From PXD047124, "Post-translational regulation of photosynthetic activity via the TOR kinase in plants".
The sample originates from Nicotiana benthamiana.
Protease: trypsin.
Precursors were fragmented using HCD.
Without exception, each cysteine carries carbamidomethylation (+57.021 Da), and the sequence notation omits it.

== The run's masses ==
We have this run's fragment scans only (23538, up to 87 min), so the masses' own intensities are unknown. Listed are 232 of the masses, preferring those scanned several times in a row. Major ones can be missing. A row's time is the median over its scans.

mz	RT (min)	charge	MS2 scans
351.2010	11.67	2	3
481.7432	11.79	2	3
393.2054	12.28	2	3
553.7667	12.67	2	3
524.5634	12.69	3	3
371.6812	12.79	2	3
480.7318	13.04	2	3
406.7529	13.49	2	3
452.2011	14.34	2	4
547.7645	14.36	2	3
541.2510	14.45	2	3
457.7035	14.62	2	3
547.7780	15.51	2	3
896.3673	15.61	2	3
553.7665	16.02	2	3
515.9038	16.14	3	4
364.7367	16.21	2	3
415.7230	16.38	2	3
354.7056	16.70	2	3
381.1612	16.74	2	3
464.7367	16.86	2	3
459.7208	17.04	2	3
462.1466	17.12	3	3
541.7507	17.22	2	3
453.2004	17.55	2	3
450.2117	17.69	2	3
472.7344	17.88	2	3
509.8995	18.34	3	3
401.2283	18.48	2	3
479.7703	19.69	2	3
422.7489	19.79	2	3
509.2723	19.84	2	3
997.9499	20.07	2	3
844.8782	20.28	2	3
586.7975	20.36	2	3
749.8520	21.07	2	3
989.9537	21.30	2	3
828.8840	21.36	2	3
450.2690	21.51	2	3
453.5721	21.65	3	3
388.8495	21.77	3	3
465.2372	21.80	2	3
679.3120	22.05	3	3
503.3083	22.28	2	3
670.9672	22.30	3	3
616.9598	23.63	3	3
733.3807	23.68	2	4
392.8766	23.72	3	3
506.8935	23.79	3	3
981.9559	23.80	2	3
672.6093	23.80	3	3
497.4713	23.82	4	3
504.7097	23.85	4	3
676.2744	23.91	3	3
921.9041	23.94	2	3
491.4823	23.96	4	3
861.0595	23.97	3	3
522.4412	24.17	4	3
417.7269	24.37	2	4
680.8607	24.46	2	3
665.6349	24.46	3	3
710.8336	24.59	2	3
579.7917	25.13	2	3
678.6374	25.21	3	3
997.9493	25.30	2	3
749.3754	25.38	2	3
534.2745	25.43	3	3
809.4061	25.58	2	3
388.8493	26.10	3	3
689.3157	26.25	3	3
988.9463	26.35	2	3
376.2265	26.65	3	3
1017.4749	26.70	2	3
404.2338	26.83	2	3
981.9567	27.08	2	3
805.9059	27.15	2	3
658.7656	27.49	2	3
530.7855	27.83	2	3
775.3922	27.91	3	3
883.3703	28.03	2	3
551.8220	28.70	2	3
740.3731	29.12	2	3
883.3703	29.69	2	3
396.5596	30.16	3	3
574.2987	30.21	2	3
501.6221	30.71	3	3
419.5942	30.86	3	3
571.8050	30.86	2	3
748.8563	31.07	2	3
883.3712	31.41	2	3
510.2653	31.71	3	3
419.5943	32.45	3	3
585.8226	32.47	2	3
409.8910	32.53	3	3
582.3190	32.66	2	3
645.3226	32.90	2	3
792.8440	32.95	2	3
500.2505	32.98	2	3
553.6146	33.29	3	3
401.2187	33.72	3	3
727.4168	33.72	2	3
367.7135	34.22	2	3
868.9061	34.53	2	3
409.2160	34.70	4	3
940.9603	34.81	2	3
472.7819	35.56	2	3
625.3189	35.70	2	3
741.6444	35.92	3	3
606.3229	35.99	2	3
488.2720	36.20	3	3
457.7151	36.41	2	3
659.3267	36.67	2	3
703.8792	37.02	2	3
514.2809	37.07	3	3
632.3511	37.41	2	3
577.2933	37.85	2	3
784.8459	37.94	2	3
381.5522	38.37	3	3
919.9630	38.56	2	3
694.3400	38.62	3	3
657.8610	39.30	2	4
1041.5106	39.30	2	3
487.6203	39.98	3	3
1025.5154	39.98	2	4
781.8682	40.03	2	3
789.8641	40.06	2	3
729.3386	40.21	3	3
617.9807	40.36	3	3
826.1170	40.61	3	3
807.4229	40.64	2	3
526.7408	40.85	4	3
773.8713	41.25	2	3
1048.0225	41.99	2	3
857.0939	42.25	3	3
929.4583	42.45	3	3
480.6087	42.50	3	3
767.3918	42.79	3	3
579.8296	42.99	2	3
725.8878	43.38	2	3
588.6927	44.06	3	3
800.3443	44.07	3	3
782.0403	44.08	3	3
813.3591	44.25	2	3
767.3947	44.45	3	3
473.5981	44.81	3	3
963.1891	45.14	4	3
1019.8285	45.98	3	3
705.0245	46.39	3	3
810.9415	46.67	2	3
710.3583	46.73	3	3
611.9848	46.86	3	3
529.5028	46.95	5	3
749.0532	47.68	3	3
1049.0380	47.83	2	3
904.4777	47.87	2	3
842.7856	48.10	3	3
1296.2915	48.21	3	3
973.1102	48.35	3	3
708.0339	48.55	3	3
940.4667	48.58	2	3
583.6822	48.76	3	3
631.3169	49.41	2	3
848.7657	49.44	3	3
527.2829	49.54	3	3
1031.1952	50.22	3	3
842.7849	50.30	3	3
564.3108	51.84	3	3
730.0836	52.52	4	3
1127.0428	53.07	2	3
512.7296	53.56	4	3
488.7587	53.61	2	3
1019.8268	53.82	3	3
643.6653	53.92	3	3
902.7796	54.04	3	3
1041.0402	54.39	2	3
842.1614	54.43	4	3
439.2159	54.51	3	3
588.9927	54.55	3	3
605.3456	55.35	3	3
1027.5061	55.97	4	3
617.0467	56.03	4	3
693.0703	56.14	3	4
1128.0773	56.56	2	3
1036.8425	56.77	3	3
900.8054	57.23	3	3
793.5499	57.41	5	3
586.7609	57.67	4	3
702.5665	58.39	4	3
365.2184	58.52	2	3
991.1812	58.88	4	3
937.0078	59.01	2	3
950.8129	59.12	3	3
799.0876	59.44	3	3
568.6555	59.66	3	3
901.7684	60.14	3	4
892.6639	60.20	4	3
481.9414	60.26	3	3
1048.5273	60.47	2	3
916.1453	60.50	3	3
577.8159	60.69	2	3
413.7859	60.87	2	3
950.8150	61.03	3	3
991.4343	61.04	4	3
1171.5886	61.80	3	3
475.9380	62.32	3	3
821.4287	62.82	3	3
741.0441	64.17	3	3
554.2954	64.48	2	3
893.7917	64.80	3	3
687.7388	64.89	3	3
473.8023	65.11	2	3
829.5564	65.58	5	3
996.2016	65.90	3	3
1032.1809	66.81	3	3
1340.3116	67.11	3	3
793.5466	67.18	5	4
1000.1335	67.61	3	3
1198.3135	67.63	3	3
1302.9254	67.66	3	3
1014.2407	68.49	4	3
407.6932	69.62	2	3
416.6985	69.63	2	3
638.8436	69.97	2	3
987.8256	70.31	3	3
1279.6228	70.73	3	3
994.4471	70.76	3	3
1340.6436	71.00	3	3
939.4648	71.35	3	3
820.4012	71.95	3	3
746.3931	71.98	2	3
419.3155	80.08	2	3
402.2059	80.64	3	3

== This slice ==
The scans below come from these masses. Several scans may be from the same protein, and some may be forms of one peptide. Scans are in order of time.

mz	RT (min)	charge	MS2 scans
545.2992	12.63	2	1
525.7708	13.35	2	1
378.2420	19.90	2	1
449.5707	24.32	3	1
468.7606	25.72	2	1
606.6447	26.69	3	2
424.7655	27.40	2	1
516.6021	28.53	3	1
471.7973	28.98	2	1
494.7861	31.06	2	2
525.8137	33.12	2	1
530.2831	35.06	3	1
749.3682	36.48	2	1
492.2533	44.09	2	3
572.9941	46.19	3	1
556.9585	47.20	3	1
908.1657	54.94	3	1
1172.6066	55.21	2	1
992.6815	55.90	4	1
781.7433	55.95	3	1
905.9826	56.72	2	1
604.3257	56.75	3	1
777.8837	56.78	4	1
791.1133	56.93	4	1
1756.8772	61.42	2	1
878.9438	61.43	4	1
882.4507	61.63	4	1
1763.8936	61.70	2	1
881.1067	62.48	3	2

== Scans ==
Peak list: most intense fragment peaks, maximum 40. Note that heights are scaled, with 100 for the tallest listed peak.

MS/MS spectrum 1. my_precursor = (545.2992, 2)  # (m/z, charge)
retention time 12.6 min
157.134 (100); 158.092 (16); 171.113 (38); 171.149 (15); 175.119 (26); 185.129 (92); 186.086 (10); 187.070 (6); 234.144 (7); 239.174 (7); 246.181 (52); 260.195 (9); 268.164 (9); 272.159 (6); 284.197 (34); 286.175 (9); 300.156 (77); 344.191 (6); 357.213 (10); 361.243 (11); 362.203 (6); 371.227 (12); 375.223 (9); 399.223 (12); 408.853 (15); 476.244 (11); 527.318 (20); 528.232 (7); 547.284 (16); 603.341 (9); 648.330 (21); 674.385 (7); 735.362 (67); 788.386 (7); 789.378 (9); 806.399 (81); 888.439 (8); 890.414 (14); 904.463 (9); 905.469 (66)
Peak assignments: 234.144 y2, 362.203 y3, 476.244 y4, 547.284 y5, 648.330 y6, 735.362 y7, 806.399 y8, 905.469 y9, 185.129 b2, 284.197 b3, 344.191 y3-H2O, 788.386 y8-H2O, 789.378 y8-NH3, 888.439 y9-NH3, 157.134 a2, 158.092 AN-CO internal, 171.113 VA internal, 186.086 AN internal, 371.227 IVAS internal
First choice: AIVASTANQSK (firm, 99%)
Source protein: Uncharacterized protein LOC104219443 (LOC104219443, A0A1U7VU12, Nicotiana sylvestris)

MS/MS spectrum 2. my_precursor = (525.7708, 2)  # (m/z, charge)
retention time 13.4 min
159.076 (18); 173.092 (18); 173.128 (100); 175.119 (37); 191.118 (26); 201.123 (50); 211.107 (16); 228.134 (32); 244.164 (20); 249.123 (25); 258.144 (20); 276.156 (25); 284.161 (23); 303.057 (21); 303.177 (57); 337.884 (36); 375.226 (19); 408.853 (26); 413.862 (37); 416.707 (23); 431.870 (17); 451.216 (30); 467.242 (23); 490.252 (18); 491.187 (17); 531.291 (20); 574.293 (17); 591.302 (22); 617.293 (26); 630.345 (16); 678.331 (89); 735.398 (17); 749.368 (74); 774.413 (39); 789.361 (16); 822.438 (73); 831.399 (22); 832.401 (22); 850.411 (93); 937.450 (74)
Peak assignments: 276.156 y2, 375.226 y3, 490.252 y4, 591.302 y5, 678.331 y6, 749.368 y7, 850.411 y8, 937.450 y9, 201.123 b2, 258.144 y2-H2O, 832.401 y8-H2O, 416.707 y8-H2O 2+, 284.161 b3-H2O, 173.128 a2, 159.076 AS internal, 173.092 TA internal
First choice: LSTASTDVEK (firm, 99%)
Source protein: ATP synthase subunit delta', mitochondrial (LOC104211762, A0A1U7VA76, Nicotiana sylvestris)

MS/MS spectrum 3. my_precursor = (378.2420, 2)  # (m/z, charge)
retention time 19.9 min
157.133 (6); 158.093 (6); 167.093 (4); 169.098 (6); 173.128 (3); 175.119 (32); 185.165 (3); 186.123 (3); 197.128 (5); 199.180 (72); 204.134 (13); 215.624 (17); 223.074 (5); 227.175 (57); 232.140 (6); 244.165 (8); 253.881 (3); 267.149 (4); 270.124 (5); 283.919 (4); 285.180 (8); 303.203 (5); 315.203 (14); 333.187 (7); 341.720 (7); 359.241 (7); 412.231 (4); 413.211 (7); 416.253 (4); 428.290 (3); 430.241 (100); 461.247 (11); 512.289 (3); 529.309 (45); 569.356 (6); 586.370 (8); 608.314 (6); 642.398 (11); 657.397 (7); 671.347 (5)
Peak assignments: 175.119 y1, 333.187 y3, 430.241 y4, 215.624 y4 2+, 529.309 y5, 642.398 y6, 227.175 b2, 158.093 y1-NH3, 412.231 y4-H2O, 413.211 y4-NH3, 199.180 a2, 169.098 PA internal, 197.128 VP internal
First choice: LLVPASR (firm, 99%)
Source protein: KH domain-containing protein At4g18375 (LOC104215751, A0A1U7V720, Nicotiana sylvestris)

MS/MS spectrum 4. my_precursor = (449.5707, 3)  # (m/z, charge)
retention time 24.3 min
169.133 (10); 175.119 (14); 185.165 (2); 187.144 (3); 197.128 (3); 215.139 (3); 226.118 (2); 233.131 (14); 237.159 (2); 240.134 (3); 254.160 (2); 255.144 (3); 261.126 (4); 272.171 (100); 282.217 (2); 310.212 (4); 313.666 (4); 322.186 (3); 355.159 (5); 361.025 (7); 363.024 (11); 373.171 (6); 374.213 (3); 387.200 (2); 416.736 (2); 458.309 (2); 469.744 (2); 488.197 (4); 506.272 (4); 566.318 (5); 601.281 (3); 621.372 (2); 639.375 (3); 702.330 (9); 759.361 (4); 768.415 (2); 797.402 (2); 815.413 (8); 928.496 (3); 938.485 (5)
Peak assignments: 175.119 y1, 272.171 y2, 387.200 y3, 759.361 y6, 261.126 b2, 374.213 b3, 254.160 y2-H2O, 255.144 y2-NH3, 313.666 y5-H2O 2+, 197.128 b2-CH4SO, 310.212 b3-CH4SO, 639.375 b6-CH4SO, 768.415 b7-CH4SO, 233.131 a2, 187.144 LT-CO internal, 215.139 LT internal, 355.159 DEK-H2O internal, 373.171 DEK internal, 488.197 DEKD internal
First choice: M[+15.9949]LLTLDEKDPR (firm, 99%)
Source protein: 40S ribosomal protein S9-2-like (LOC104244773, A0A1U7YIB0, Nicotiana sylvestris)

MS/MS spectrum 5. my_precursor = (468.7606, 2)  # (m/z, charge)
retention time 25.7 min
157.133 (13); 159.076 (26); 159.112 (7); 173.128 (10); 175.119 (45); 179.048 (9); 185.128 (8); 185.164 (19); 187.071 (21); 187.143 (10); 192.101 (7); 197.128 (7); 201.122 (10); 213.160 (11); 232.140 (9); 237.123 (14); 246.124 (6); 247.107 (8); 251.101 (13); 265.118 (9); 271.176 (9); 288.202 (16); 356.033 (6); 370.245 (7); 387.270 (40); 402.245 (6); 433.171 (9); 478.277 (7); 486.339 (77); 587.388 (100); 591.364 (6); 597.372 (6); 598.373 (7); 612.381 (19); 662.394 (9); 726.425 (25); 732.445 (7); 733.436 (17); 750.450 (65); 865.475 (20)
Peak assignments: 175.119 y1, 288.202 y2, 387.270 y3, 486.339 y4, 587.388 y5, 750.450 y6, 865.475 y7, 187.071 b2, 271.176 y2-NH3, 370.245 y3-NH3, 732.445 y6-H2O, 433.171 b4-H2O, 159.076 a2, 173.128 TV-CO internal, 185.164 VL-CO internal, 201.122 TV internal, 213.160 VL internal, 237.123 YT-CO internal, 247.107 YT-H2O internal, 265.118 YT internal
First choice: ADYTVVLR (firm, 99%)
Source protein: Uncharacterized protein LOC104223642 isoform X1 (LOC104223642, A0A1U7WFJ3, Nicotiana sylvestris)

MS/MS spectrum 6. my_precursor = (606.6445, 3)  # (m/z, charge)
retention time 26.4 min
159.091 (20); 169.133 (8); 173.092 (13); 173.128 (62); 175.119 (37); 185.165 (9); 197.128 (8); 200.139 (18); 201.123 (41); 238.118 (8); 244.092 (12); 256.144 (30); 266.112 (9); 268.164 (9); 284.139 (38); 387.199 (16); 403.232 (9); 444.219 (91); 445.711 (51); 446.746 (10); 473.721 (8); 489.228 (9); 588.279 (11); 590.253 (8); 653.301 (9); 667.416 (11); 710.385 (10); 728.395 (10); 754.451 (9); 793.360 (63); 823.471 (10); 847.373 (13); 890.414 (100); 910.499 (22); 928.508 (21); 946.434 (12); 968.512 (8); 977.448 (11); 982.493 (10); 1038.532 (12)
Peak assignments: 175.119 y1, 387.199 y3, 444.219 y4, 793.360 y6, 890.414 y7, 445.711 y7 2+, 977.448 y8, 489.228 y8 2+, 201.123 b2, 667.416 b7, 754.451 b8, 928.508 b10, 590.253 y5-NH3, 823.471 b9-H2O, 910.499 b10-H2O, 173.128 a2, 169.133 PV-CO internal, 197.128 PV internal, 200.139 AK internal, 256.144 PW-CO internal, 268.164 PVA internal, 284.139 PW internal, 159.091 imm. W
First choice: TVAKPVASSSPWYGPDR (firm, 99%)
Source protein: Chlorophyll a-b binding protein 21, chloroplastic (CAB21, P27493, Nicotiana tabacum)

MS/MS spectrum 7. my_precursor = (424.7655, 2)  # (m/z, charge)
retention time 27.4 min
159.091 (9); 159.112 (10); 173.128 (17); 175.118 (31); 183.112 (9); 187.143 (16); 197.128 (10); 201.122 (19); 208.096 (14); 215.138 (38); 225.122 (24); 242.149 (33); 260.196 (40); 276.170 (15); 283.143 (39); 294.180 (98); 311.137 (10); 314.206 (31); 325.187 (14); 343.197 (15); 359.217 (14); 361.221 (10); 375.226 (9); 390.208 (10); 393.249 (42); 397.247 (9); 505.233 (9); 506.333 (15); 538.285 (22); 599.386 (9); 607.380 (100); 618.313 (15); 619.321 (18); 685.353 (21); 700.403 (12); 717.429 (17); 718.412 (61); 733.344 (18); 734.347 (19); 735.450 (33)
Peak assignments: 294.180 y2, 393.249 y3, 506.333 y4, 607.380 y5, 242.149 b2, 343.197 b3, 276.170 y2-H2O, 717.429 y6-H2O, 718.412 y6-NH3, 359.217 y6-H2O 2+, 225.122 b2-NH3, 325.187 b3-H2O, 187.143 TL-CO internal, 197.128 TL-H2O internal, 215.138 TL internal, 314.206 TLV internal
First choice: LQTLVFK (firm, 99%)
Source protein: 40S ribosomal protein S9-2-like (LOC104244773, A0A1U7YIB0, Nicotiana sylvestris)

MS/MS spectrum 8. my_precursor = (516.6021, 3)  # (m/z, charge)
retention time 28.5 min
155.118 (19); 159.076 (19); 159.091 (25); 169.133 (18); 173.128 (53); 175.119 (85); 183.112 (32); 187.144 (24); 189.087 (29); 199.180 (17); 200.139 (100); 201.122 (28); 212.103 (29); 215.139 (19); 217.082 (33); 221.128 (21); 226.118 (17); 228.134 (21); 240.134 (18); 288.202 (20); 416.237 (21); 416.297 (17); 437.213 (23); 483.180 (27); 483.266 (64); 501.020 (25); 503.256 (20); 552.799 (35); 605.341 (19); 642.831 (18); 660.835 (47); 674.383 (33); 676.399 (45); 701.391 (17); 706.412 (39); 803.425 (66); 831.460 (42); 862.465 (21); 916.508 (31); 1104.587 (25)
Peak assignments: 416.297 y3, 674.383 y5, 803.425 y6, 916.508 y7, 1104.587 y9, 552.799 y9 2+, 660.835 y11 2+, 228.134 b2, 200.139 a2
First choice: NLSESTLEEELRK (firm, 99%)
Source protein: Polyadenylate-binding protein (LOC104219259, A0A1U7W1T0, Nicotiana sylvestris)

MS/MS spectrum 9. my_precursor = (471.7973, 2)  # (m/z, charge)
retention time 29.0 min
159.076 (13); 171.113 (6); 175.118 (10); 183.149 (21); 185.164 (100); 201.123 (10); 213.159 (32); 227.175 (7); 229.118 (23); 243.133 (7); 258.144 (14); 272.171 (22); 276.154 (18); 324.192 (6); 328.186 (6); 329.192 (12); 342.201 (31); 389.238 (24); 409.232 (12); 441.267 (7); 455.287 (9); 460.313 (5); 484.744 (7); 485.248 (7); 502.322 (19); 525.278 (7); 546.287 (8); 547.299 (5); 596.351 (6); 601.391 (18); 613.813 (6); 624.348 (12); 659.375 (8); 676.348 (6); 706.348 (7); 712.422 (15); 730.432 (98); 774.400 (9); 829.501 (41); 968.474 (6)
Peak assignments: 276.154 y2, 389.238 y3, 502.322 y4, 601.391 y5, 730.432 y6, 829.501 y7, 213.159 b2, 342.201 b3, 441.267 b4, 258.144 y2-H2O, 712.422 y6-H2O, 324.192 b3-H2O, 185.164 a2, 201.123 VE-CO internal, 227.175 LL internal, 229.118 VE internal, 243.133 LE internal, 328.186 VEV internal, 455.287 EVLL internal
First choice: IVEVLLEK (firm, 99%)
Source protein: ATP-dependent zinc metalloprotease FTSH, chloroplastic (LOC104219263, A0A1U7W0P9, Nicotiana sylvestris)

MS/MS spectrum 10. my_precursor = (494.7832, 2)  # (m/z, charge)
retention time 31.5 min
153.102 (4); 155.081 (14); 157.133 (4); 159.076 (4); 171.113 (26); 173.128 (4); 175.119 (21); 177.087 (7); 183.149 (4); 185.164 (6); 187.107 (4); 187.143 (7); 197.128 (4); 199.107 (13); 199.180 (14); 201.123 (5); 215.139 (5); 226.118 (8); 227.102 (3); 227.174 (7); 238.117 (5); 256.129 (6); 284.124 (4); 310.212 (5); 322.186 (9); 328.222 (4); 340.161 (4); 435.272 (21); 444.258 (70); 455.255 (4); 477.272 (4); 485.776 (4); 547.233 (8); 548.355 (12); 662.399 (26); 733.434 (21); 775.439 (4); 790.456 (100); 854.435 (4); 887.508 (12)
Peak assignments: 175.119 y1, 322.186 y2, 435.272 y3, 548.355 y4, 662.399 y5, 733.434 y6, 790.456 y7, 887.508 y8, 444.258 y8 2+, 199.107 b2, 256.129 b3, 238.117 b3-H2O, 171.113 a2, 485.776 parent-H2O 2+, 155.081 PG internal, 199.180 II-CO internal, 226.118 PGA internal, 227.174 II internal, 340.161 PGAN internal
First choice: TPGANIIFR (firm, 99%)
Source protein: GDSL esterase/lipase At1g28590-like (LOC104210238, A0A1U7V6N9, Nicotiana sylvestris)

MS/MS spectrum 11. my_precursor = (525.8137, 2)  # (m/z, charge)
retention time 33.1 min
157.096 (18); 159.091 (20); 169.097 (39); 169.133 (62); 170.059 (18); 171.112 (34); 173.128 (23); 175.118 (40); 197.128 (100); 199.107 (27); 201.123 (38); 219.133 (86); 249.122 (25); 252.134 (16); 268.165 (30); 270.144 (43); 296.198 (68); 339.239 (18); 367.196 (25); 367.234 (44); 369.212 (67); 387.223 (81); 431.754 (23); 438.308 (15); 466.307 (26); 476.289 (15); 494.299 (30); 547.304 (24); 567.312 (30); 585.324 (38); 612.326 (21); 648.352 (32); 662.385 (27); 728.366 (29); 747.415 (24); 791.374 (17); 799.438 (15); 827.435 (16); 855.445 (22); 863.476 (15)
Peak assignments: 219.133 y2, 387.223 y4, 585.324 y6, 171.112 b2, 268.165 b3, 367.234 b4, 466.307 b5, 201.123 y2-H2O, 369.212 y4-H2O, 567.312 y6-H2O, 339.239 a4, 438.308 a5, 252.134 TPA-H2O internal, 270.144 TPA internal, 296.198 PVV internal, 367.196 PTPA internal, 494.299 PVVPT internal
First choice: VAPVVPTPATV (firm, 99%)
Source protein: ATP-dependent zinc metalloprotease FTSH, chloroplastic (LOC104219263, A0A1U7W0P9, Nicotiana sylvestris)

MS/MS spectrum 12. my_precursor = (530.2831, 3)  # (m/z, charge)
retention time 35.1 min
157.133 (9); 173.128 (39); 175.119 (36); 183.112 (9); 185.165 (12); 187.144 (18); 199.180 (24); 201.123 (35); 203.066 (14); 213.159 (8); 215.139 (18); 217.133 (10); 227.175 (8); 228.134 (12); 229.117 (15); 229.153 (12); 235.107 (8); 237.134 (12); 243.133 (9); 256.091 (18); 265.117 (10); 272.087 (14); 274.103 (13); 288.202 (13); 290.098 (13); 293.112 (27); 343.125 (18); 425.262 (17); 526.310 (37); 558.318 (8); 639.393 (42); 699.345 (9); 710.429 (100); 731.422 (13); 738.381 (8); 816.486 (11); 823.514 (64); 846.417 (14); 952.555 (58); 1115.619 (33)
Peak assignments: 175.119 y1, 288.202 y2, 425.262 y3, 526.310 y4, 639.393 y5, 710.429 y6, 823.514 y7, 952.555 y8, 1115.619 y9, 558.318 y9 2+, 738.381 y13 2+, 201.123 b2, 183.112 b2-H2O, 173.128 a2, 187.144 LT-CO internal, 203.066 SD internal, 215.139 LT internal, 235.107 AY internal, 243.133 EI internal, 256.091 DSA-H2O internal, 265.117 YE-CO internal, 272.087 SDS-H2O internal, 274.103 DSA internal, 290.098 SDS internal, 293.112 YE internal
First choice: LSDSAYEIALTHIR (firm, 99%)
Source protein: ATP-dependent zinc metalloprotease FTSH, chloroplastic (LOC104219263, A0A1U7W0P9, Nicotiana sylvestris)

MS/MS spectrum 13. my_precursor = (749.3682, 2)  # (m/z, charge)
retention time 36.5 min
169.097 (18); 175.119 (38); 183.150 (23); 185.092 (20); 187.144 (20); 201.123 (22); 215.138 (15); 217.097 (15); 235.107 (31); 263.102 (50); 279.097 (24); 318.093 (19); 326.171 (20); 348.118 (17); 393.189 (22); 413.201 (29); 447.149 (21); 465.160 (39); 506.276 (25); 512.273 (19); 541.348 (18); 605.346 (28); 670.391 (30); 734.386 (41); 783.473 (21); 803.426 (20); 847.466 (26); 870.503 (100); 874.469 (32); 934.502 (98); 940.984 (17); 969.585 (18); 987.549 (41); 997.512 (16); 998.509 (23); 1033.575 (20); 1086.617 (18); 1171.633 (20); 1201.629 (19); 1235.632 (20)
Peak assignments: 175.119 y1, 393.189 y3, 506.276 y4, 605.346 y5, 734.386 y6, 847.466 y7, 934.502 y8, 1033.575 y9, 1235.632 y11, 263.102 b2, 465.160 b4, 541.348 y5-CH4SO, 670.391 y6-CH4SO, 783.473 y7-CH4SO, 870.503 y8-CH4SO, 1171.633 y11-CH4SO, 447.149 b4-H2O, 235.107 a2, 201.123 SL internal, 318.093 DSD internal
First choice: FDSDVSLEVIAM[+15.9949]R (firm, 99%)
Source protein: ATP-dependent zinc metalloprotease FTSH, chloroplastic (LOC104219263, A0A1U7W0P9, Nicotiana sylvestris)

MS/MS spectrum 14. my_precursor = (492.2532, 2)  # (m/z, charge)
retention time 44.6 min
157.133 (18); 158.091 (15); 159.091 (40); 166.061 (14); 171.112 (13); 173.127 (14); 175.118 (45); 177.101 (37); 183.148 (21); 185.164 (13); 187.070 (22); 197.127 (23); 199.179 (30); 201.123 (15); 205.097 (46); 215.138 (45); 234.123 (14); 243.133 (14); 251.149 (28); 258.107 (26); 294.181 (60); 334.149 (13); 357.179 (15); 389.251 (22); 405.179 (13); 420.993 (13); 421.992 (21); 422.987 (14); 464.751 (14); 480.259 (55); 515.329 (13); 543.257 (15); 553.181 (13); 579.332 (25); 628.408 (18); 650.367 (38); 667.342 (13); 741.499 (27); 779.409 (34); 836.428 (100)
Peak assignments: 294.181 y2, 480.259 y3, 579.332 y4, 650.367 y5, 779.409 y6, 836.428 y7, 205.097 b2, 405.179 b4, 177.101 a2, 171.112 AV internal, 187.070 GE internal, 258.107 GEA internal, 357.179 GEAV internal, 159.091 imm. W
First choice: FGEAVWFK (firm, 99%)
Source protein: Chlorophyll a-b binding protein 21, chloroplastic (CAB21, P27493, Nicotiana tabacum) (or a close relative)

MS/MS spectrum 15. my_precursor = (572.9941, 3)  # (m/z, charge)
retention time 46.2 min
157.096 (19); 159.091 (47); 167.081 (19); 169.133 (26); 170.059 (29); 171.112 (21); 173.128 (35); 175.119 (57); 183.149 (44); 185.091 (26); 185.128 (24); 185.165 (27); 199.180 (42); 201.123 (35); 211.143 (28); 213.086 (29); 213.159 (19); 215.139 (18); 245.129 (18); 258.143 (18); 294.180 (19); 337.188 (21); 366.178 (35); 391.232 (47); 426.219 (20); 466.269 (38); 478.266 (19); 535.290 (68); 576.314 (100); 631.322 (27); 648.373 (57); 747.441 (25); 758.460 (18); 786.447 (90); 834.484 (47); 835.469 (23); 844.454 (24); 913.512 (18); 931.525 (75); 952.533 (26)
Peak assignments: 294.180 y2, 391.232 y3, 478.266 y4, 535.290 y5, 648.373 y6, 747.441 y7, 931.525 y9, 466.269 y9 2+, 366.178 b3, 576.314 b5, 337.188 b6 2+, 786.447 b7, 913.512 y9-H2O, 952.533 b9-H2O, 201.123 a2, 758.460 a7, 157.096 PS-CO internal, 167.081 PS-H2O internal, 171.112 LG internal, 183.149 PL-CO internal, 185.091 PS internal, 185.165 VL-CO internal, 211.143 PL internal, 213.159 VL internal, 245.129 PF internal, 258.143 LGS internal
First choice: LDHPLPLPSVLGSPFK (firm, 99%)
Source protein: Pyrophosphate--fructose 6-phosphate 1-phosphotransferase subunit beta (LOC104242303, A0A1U7XXK2, Nicotiana sylvestris)

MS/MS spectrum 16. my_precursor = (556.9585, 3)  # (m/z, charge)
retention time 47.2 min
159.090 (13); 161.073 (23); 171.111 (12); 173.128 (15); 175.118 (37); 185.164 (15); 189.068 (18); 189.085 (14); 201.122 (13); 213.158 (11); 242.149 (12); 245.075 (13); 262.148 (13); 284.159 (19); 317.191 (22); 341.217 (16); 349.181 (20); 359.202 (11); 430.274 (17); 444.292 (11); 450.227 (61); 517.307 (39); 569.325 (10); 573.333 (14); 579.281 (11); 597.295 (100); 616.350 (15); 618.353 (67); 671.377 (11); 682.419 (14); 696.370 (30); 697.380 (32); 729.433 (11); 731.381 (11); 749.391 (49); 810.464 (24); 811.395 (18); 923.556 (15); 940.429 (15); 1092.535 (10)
Peak assignments: 175.118 y1, 262.148 y2, 349.181 y3, 450.227 y4, 597.295 y5, 696.370 y6, 811.395 y7, 940.429 y8, 213.158 b2, 341.217 b3, 616.350 b6, 729.433 b7, 579.281 y5-H2O, 1092.535 y10-H2O, 185.164 a2, 171.111 GI internal, 189.085 TS internal, 242.149 LQ internal, 245.075 ED internal
First choice: VLQFAGIEDVFTSSR (firm, 99%)
Source protein: Small ribosomal subunit protein uS5 (LOC104243561, A0A1U7Y544, Nicotiana sylvestris)
Looks chimeric with: GMESGIDDIMTSLAAR (3+), giving 189.068 b2, 317.191 y3, 430.274 y4, 517.307 y5, 618.353 y6, 749.391 y7

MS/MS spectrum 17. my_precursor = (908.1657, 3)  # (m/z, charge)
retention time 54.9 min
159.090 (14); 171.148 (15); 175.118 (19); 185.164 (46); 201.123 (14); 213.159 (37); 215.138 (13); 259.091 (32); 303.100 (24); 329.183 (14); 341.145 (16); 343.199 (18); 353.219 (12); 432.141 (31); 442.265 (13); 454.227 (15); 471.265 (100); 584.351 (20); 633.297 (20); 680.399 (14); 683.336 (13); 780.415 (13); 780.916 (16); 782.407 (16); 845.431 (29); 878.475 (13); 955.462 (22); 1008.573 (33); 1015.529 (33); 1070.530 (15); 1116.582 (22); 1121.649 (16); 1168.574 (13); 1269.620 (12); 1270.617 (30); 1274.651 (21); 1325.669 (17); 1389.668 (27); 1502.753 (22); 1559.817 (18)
Peak assignments: 175.118 y1, 471.265 y4, 584.351 y5, 845.431 y7, 1015.529 y9, 1116.582 y10, 1274.651 y12, 1389.668 y13, 1502.753 y14, 213.159 b2, 442.265 b5, 782.407 b8, 1008.573 b10, 1121.649 b11, 1325.669 y13-CH4SO, 353.219 b4-H2O, 185.164 a2, 201.123 VT internal, 329.183 VTGA internal, 341.145 PNE internal, 454.227 PNEI internal, 680.399 PNEILL internal
First choice: IVTGAPNEILLVLDGTTGLNM[+15.9949]LPQAR (firm, 99%)
Source protein: Cell division protein FtsY homolog, chloroplastic (LOC104212799, A0A1U7V239, Nicotiana sylvestris)

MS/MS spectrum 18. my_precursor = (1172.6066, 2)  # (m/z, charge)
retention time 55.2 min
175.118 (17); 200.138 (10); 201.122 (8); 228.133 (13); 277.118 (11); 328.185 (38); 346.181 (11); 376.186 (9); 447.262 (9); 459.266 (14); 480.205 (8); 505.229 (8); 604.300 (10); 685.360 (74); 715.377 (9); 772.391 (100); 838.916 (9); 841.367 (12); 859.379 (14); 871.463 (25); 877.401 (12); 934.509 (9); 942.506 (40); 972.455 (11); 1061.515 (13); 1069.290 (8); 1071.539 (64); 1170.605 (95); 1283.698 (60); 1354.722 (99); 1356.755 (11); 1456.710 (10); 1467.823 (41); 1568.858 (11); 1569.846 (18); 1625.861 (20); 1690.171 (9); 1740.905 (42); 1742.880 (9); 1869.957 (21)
Peak assignments: 175.118 y1, 346.181 y3, 459.266 y4, 685.360 y6, 772.391 y7, 871.463 y8, 942.506 y9, 1071.539 y10, 1170.605 y11, 1283.698 y12, 1354.722 y13, 1467.823 y14, 1568.858 y15, 1625.861 y16, 1740.905 y17, 1869.957 y18, 328.185 b3, 604.300 b5, 877.401 b8, 1061.515 b10, 859.379 b8-H2O, 972.455 b9-H2O, 1456.710 b14-NH3, 277.118 FE internal, 376.186 DLF internal, 505.229 DLFE internal
First choice: VDLFEN[+0.9840]GTIAIVEAVSPELGNR (firm, 99%)
Source protein: ATP-dependent zinc metalloprotease FTSH, chloroplastic (LOC104219263, A0A1U7W0P9, Nicotiana sylvestris)

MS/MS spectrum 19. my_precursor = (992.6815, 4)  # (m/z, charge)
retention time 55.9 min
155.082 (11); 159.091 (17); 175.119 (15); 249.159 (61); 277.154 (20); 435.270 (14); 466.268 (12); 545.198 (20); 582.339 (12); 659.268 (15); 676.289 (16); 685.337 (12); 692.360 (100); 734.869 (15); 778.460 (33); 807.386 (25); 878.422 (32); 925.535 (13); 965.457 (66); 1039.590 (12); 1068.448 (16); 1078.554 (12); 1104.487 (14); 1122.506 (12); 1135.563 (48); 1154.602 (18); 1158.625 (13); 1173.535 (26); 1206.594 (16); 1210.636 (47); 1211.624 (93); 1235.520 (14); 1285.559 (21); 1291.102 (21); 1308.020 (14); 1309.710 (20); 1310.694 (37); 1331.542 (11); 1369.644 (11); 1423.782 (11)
Peak assignments: 466.268 y4, 692.360 y6, 807.386 y7, 878.422 y8, 965.457 y9, 1078.554 y10, 1135.563 y11, 1206.594 y12, 1068.448 y20 2+, 277.154 b2, 1122.506 b11, 1285.559 b12, 1104.487 b11-H2O, 249.159 a2, 155.082 GP internal, 159.091 imm. W
First choice: YLGPFSGESPSYLTGEFPGDYGWDTAGLSADPETFAK and a calcium ion in place of two protons (+37.947 Da), position not fixed by the fragments (tentative, 40%)
Source protein: Chlorophyll a-b binding protein 21, chloroplastic (CAB21, P27493, Nicotiana tabacum) (or a close relative), if the peptide is right

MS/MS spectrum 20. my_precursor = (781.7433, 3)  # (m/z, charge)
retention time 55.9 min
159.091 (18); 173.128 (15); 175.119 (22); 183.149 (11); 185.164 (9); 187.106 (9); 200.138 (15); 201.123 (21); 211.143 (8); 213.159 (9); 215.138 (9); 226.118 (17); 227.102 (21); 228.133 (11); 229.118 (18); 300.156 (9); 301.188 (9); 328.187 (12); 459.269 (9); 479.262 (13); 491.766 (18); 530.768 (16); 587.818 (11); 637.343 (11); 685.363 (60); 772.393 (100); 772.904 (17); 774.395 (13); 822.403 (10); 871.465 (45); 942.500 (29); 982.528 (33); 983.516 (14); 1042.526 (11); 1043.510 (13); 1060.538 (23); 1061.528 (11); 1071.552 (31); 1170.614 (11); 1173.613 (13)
Against scan 18, the neutral mass is about 0.99 Da lighter. Shared peaks include scan 18's y1, y4, y6, y7, y8, y9, y10 and y11. Shifted by that mass: that scan's b10 to 1060.538.
Peak assignments: 175.119 y1, 459.269 y4, 685.363 y6, 772.393 y7, 871.465 y8, 942.500 y9, 1071.552 y10, 1170.614 y11, 328.187 b3, 1060.538 b10, 1173.613 b11, 1042.526 b10-H2O, 1043.510 b10-NH3, 187.106 a2, 185.164 IV-CO internal, 201.123 DL-CO internal, 213.159 IV internal, 215.138 TI internal, 227.102 PE internal, 229.118 DL internal, 300.156 VEA internal
First choice: VDLFENGTIAIVEAVSPELGNR (good, 90%)
Source protein: ATP-dependent zinc metalloprotease FTSH, chloroplastic (LOC104219263, A0A1U7W0P9, Nicotiana sylvestris)

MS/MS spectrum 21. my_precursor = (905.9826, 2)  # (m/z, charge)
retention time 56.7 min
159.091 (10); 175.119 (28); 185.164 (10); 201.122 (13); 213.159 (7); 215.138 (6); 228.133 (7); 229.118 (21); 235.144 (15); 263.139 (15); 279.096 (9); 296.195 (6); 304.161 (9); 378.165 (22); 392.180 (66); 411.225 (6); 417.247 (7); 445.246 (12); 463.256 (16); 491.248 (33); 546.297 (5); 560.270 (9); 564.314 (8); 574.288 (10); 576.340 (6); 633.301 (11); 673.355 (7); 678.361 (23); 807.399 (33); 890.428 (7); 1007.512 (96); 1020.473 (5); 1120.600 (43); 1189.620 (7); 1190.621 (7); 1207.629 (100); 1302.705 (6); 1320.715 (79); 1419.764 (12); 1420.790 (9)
Peak assignments: 175.119 y1, 304.161 y2, 417.247 y3, 564.314 y4, 678.361 y5, 807.399 y6, 1007.512 y8, 1120.600 y9, 1207.629 y10, 1320.715 y11, 229.118 b2, 392.180 b3, 491.248 b4, 546.297 y4-H2O, 1189.620 y10-H2O, 1302.705 y11-H2O, 673.355 b6-H2O, 201.122 a2, 463.256 a4, 185.164 VL-CO internal, 213.159 VL internal, 215.138 LT internal, 235.144 YV-CO internal, 263.139 YV internal, 279.096 DY internal, 378.165 DYV internal, 1190.621 y10-H2O isotope
First choice: LDYVLSLTVENFLER (firm, 99%)
Source protein: 40S ribosomal protein S9-2-like (LOC104244773, A0A1U7YIB0, Nicotiana sylvestris)

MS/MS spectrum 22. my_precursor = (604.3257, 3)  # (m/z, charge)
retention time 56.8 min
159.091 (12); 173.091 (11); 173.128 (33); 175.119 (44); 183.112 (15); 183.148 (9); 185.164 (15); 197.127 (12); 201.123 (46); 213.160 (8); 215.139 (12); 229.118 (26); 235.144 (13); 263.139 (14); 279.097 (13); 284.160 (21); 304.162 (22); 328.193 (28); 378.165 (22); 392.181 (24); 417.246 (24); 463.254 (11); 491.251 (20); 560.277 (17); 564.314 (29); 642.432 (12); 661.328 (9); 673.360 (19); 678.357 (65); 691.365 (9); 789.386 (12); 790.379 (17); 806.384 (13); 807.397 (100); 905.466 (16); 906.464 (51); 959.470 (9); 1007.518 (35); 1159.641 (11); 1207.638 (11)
The same neutral mass as scan 21, at another charge and at about the same time. Recurring here: scan 21's y1, y2, y3, y4, y5, y6, y8 and y10.
Peak assignments: 175.119 y1, 304.162 y2, 417.246 y3, 564.314 y4, 678.357 y5, 807.397 y6, 906.464 y7, 1007.518 y8, 1207.638 y10, 229.118 b2, 392.181 b3, 491.251 b4, 691.365 b6, 661.328 y5-NH3, 789.386 y6-H2O, 790.379 y6-NH3, 673.360 b6-H2O, 201.123 a2, 463.254 a4, 185.164 VL-CO internal, 197.127 LT-H2O internal, 213.160 VL internal, 215.139 LT internal, 235.144 YV-CO internal, 263.139 YV internal, 279.097 DY internal, 378.165 DYV internal
First choice: LDYVLSLTVENFLER (firm, 99%)
Source protein: 40S ribosomal protein S9-2-like (LOC104244773, A0A1U7YIB0, Nicotiana sylvestris)

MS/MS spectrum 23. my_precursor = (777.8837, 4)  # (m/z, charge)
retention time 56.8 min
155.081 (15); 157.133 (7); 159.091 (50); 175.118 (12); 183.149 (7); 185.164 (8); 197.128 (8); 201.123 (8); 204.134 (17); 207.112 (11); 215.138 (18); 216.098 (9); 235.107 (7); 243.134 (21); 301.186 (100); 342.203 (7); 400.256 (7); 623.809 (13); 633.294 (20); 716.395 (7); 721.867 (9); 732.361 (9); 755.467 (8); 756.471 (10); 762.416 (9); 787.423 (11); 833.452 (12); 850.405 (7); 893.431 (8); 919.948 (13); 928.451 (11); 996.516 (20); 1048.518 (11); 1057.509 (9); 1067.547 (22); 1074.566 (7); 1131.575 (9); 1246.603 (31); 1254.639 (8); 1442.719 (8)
Peak assignments: 204.134 y2, 301.186 y3, 400.256 y4, 762.416 y7, 833.452 y8, 996.516 y9, 1067.547 y10, 155.081 b2, 1131.575 b11, 1246.603 b12, 623.809 b12 2+, 1442.719 b14, 721.867 b14 2+, 928.451 b18 2+, 919.948 b18-NH3 2+, 197.128 PV internal, 207.112 AY-CO internal, 215.138 LE-CO internal, 216.098 TN internal, 235.107 AY internal, 243.134 LE internal, 159.091 imm. W
First choice: GPLENLADHLADPVNNNAWAYATNFVPGK (good, 90%)
Source protein: Chlorophyll a-b binding protein 21, chloroplastic (CAB21, P27493, Nicotiana tabacum) (or a close relative)

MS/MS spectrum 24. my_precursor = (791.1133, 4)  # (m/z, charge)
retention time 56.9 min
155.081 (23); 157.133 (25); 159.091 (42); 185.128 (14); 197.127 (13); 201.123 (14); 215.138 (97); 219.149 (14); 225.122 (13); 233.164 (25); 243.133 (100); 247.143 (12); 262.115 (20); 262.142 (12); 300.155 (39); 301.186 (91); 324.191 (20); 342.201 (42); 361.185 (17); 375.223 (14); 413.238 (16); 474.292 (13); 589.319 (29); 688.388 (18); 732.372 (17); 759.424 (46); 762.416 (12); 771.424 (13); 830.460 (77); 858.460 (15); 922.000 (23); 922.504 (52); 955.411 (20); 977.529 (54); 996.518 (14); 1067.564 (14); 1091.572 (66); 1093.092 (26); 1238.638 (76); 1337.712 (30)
Peak assignments: 301.186 y3, 762.416 y7, 996.518 y9, 1067.564 y10, 155.081 b2, 159.091 imm. W
First choice: GPLENLADHLADPVNNNAWAYATNFVPGK and an iron(III) ion in place of three protons (+52.911 Da), position not fixed by the fragments (tentative, 40%)
Source protein: Chlorophyll a-b binding protein 21, chloroplastic (CAB21, P27493, Nicotiana tabacum) (or a close relative), if the peptide is right

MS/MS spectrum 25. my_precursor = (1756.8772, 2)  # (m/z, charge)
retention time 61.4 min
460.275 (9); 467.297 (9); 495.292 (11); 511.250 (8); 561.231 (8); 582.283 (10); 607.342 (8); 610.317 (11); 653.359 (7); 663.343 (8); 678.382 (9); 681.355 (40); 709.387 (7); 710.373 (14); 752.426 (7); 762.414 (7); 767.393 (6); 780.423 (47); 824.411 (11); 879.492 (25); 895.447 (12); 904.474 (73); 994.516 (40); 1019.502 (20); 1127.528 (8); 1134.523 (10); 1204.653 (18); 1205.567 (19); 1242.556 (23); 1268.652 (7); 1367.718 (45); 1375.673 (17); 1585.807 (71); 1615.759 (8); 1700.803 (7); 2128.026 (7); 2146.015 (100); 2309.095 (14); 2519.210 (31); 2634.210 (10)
Peak assignments: 460.275 y4, 607.342 y5, 678.382 y6, 904.474 y8, 1019.502 y9, 1134.523 y10, 1205.567 y11, 1375.673 y13, 1585.807 y15, 2146.015 y21, 2309.095 y22, 2519.210 y24, 495.292 b6, 681.355 b8, 780.423 b9, 879.492 b10, 994.516 b11, 1204.653 b13, 1367.718 b14, 2128.026 y21-H2O, 663.343 b8-H2O, 762.414 b9-H2O, 467.297 a6, 653.359 a8, 752.426 a9, 561.231 PGGSFD internal
First choice: VAGGPLGEVVDPLYPGGSFDPLGLADDPEAFAELK (good, 90%)
Source protein: a variant or close relative of Chlorophyll a-b binding protein 21, chloroplastic (CAB21, P27493, Nicotiana tabacum)

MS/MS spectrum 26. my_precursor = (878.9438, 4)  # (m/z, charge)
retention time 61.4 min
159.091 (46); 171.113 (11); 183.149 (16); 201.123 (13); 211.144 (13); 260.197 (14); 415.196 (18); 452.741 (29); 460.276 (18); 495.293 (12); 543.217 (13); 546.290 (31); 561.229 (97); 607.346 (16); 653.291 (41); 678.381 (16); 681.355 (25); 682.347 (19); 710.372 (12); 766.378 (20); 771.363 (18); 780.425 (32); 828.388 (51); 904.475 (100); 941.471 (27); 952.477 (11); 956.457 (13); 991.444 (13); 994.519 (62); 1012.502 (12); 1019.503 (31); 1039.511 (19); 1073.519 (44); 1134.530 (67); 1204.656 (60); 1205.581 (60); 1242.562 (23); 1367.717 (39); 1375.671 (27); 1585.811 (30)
Same neutral mass as scan 25, in a different charge state and at about the same time. Recurring here: scan 25's y4, y5, y6, y8, y9, y10, y13 and y15.
Peak assignments: 260.197 y2, 460.276 y4, 607.346 y5, 678.381 y6, 904.475 y8, 452.741 y8 2+, 1019.503 y9, 1134.530 y10, 1375.671 y13, 1585.811 y15, 1073.519 y21 2+, 171.113 b2, 495.293 b6, 681.355 b8, 780.425 b9, 994.519 b11, 1204.656 b13, 1367.717 b14, 183.149 PL-CO internal, 211.144 PL internal, 561.229 PGGSFD internal
First choice: VAGGPLGEVVDPLYPGGSFDPLGLADDPEAFAELK (firm, 99%)
Source protein: a variant or close relative of Chlorophyll a-b binding protein 21, chloroplastic (CAB21, P27493, Nicotiana tabacum)

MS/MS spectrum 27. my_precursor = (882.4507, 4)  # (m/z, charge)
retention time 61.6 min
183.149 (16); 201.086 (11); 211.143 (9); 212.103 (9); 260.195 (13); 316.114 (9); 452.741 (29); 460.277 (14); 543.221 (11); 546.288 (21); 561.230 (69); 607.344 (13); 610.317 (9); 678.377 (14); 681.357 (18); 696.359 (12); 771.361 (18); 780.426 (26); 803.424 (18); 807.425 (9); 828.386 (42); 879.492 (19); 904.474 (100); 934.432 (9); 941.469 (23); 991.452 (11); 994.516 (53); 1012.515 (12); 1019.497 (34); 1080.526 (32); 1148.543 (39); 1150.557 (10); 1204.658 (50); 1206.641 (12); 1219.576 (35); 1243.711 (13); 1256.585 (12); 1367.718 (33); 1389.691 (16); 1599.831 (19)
Peak assignments: 260.195 y2, 460.277 y4, 607.344 y5, 678.377 y6, 807.425 y7, 904.474 y8, 452.741 y8 2+, 1019.497 y9, 1148.543 y10, 1219.576 y11, 1389.691 y13, 1599.831 y15, 1080.526 y21 2+, 681.357 b8, 780.426 b9, 879.492 b10, 994.516 b11, 1204.658 b13, 1367.718 b14, 183.149 PL-CO internal, 201.086 AE internal, 211.143 PL internal, 212.103 GGP internal, 316.114 AED internal, 561.230 PGGSFD internal
First choice: VAGGPLGEVVDPLYPGGSFDPLGLAEDPEAFAELK (firm, 99%)
Source protein: Chlorophyll a-b binding protein 21, chloroplastic (CAB21, P27493, Nicotiana tabacum) (or a close relative)

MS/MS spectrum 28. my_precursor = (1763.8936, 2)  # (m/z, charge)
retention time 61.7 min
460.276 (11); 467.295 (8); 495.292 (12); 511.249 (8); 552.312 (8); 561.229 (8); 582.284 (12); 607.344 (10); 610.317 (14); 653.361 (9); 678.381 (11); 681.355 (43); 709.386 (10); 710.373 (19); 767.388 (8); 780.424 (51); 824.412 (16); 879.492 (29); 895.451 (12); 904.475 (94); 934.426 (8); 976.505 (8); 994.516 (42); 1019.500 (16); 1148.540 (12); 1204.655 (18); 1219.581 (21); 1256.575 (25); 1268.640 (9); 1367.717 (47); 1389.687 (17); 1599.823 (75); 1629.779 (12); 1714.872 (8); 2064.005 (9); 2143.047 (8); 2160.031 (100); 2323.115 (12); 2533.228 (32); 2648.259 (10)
The same neutral mass as scan 27, in a different charge state and at about the same time. Shared peaks include that scan's y5, y6, y8, y9, y10, y11, y13 and y15.
Peak assignments: 460.276 y4, 607.344 y5, 678.381 y6, 904.475 y8, 1019.500 y9, 1148.540 y10, 1219.581 y11, 1389.687 y13, 1599.823 y15, 2160.031 y21, 2323.115 y22, 2533.228 y24, 2648.259 y25, 495.292 b6, 552.312 b7, 681.355 b8, 780.424 b9, 879.492 b10, 994.516 b11, 1204.655 b13, 1367.717 b14, 976.505 b11-H2O, 467.295 a6, 653.361 a8, 561.229 PGGSFD internal
First choice: VAGGPLGEVVDPLYPGGSFDPLGLAEDPEAFAELK (firm, 99%)
Source protein: Chlorophyll a-b binding protein 21, chloroplastic (CAB21, P27493, Nicotiana tabacum) (or a close relative)

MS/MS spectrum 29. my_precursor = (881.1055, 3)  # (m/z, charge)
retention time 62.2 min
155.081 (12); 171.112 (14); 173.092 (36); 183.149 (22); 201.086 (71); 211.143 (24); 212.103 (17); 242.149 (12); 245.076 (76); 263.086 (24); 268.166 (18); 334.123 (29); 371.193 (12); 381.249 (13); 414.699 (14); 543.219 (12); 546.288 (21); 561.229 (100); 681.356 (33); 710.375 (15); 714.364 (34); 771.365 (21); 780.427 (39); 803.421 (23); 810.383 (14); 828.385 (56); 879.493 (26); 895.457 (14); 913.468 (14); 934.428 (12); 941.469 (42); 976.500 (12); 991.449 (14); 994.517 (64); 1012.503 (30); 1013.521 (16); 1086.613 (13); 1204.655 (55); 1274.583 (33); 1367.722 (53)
Relative to scan 28, the neutral mass is about 885.48 Da lighter. Shared peaks include scan 28's b8, b9, b10, b11, b13 and b14.
Peak assignments: 263.086 y2, 334.123 y3, 714.364 y7, 1274.583 y13, 171.112 b2, 681.356 b8, 780.427 b9, 879.493 b10, 994.517 b11, 1204.655 b13, 1367.722 b14, 245.076 y2-H2O, 976.500 b11-H2O, 155.081 GP internal, 173.092 AE-CO internal, 183.149 PL-CO internal, 201.086 AE internal, 211.143 PL internal, 212.103 GGP internal, 242.149 GLA internal, 268.166 GPL internal, 371.193 GLAE internal, 381.249 PLGL internal, 561.229 PGGSFD internal
First choice: VAGGPLGEVVDPLYPGGSFDPLGLAED (good, 90%)
Source protein: Chlorophyll a-b binding protein 21, chloroplastic (CAB21, P27493, Nicotiana tabacum) (or a close relative)

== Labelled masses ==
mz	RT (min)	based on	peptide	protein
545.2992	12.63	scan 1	AIVASTANQSK	Uncharacterized protein LOC104219443 (A0A1U7VU12)
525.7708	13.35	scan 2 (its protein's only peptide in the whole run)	LSTASTDVEK	ATP synthase subunit delta', mitochondrial (A0A1U7VA76) (rests on one peptide)
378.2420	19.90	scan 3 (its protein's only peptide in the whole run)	LLVPASR	KH domain-containing protein At4g18375 (A0A1U7V720) (rests on one peptide)
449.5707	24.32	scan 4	M[+15.9949]LLTLDEKDPR	40S ribosomal protein S9-2-like (A0A1U7YIB0)
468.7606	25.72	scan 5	ADYTVVLR	Uncharacterized protein LOC104223642 isoform X1 (A0A1U7WFJ3)
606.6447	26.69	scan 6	TVAKPVASSSPWYGPDR	CAB21
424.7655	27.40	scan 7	LQTLVFK	40S ribosomal protein S9-2-like (A0A1U7YIB0)
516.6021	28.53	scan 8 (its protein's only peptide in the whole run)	NLSESTLEEELRK	Polyadenylate-binding protein (A0A1U7W1T0) (rests on one peptide)
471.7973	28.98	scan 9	IVEVLLEK	ATP-dependent zinc metalloprotease FTSH, chloroplastic (A0A1U7W0P9)
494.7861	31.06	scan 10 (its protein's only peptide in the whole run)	TPGANIIFR	GDSL esterase/lipase At1g28590-like (A0A1U7V6N9) (rests on one peptide)
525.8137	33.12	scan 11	VAPVVPTPATV	ATP-dependent zinc metalloprotease FTSH, chloroplastic (A0A1U7W0P9)
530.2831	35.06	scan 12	LSDSAYEIALTHIR	ATP-dependent zinc metalloprotease FTSH, chloroplastic (A0A1U7W0P9)
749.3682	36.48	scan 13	FDSDVSLEVIAM[+15.9949]R	ATP-dependent zinc metalloprotease FTSH, chloroplastic (A0A1U7W0P9)
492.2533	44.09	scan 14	FGEAVWFK	CAB21 (or a close relative)
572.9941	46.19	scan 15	LDHPLPLPSVLGSPFK	Pyrophosphate--fructose 6-phosphate 1-phosphotransferase subunit beta (A0A1U7XXK2)
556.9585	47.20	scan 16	VLQFAGIEDVFTSSR	Small ribosomal subunit protein uS5 (A0A1U7Y544)
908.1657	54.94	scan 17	IVTGAPNEILLVLDGTTGLNM[+15.9949]LPQAR	Cell division protein FtsY homolog, chloroplastic (A0A1U7V239)
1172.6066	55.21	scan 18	VDLFEN[+0.9840]GTIAIVEAVSPELGNR	ATP-dependent zinc metalloprotease FTSH, chloroplastic (A0A1U7W0P9)
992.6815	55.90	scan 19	YLGPFSGESPSYLTGEFPGDYGWDTAGLSADPETFAK plus a calcium ion in place of two protons (+37.947 Da), site not determined (only a guess)	CAB21 (or a close relative), if the peptide is right
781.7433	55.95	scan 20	VDLFENGTIAIVEAVSPELGNR	ATP-dependent zinc metalloprotease FTSH, chloroplastic (A0A1U7W0P9)
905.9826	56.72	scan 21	LDYVLSLTVENFLER	40S ribosomal protein S9-2-like (A0A1U7YIB0)
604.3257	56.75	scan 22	LDYVLSLTVENFLER	40S ribosomal protein S9-2-like (A0A1U7YIB0)
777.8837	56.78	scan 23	GPLENLADHLADPVNNNAWAYATNFVPGK	CAB21 (or a close relative)
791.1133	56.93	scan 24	GPLENLADHLADPVNNNAWAYATNFVPGK with an iron(III) ion in place of three protons (+52.911 Da) (unlocalised) (only a guess)	CAB21 (or a close relative), if the peptide is right
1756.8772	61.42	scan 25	VAGGPLGEVVDPLYPGGSFDPLGLADDPEAFAELK	a variant or close relative of CAB21
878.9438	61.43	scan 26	VAGGPLGEVVDPLYPGGSFDPLGLADDPEAFAELK	a variant or close relative of CAB21
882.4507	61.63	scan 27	VAGGPLGEVVDPLYPGGSFDPLGLAEDPEAFAELK	CAB21 (or a close relative)
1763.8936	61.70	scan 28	VAGGPLGEVVDPLYPGGSFDPLGLAEDPEAFAELK	CAB21 (or a close relative)
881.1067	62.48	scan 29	VAGGPLGEVVDPLYPGGSFDPLGLAED	CAB21 (or a close relative)

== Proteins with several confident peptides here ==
- Scans 4, 7, 21 and 22: 3 peptides of 40S ribosomal protein S9-2-like (LOC104244773, A0A1U7YIB0, Nicotiana sylvestris). These scans cover residues 60-70, 95-109 and 111-117 of its 197 residues.
- Scans 6, 14, 23, 25, 26, 27, 28 and 29: 6 peptides of Chlorophyll a-b binding protein 21, chloroplastic (CAB21, P27493, Nicotiana tabacum) or of its close relatives. Scans 19 and 24 may belong here too.
- Scans 9, 11, 12, 13, 18 and 20: 5 peptides of ATP-dependent zinc metalloprotease FTSH, chloroplastic (LOC104219263, A0A1U7W0P9, Nicotiana sylvestris). These scans cover residues 113-134, 419-431, 630-643, 652-659 and 683-693 of its 693 residues.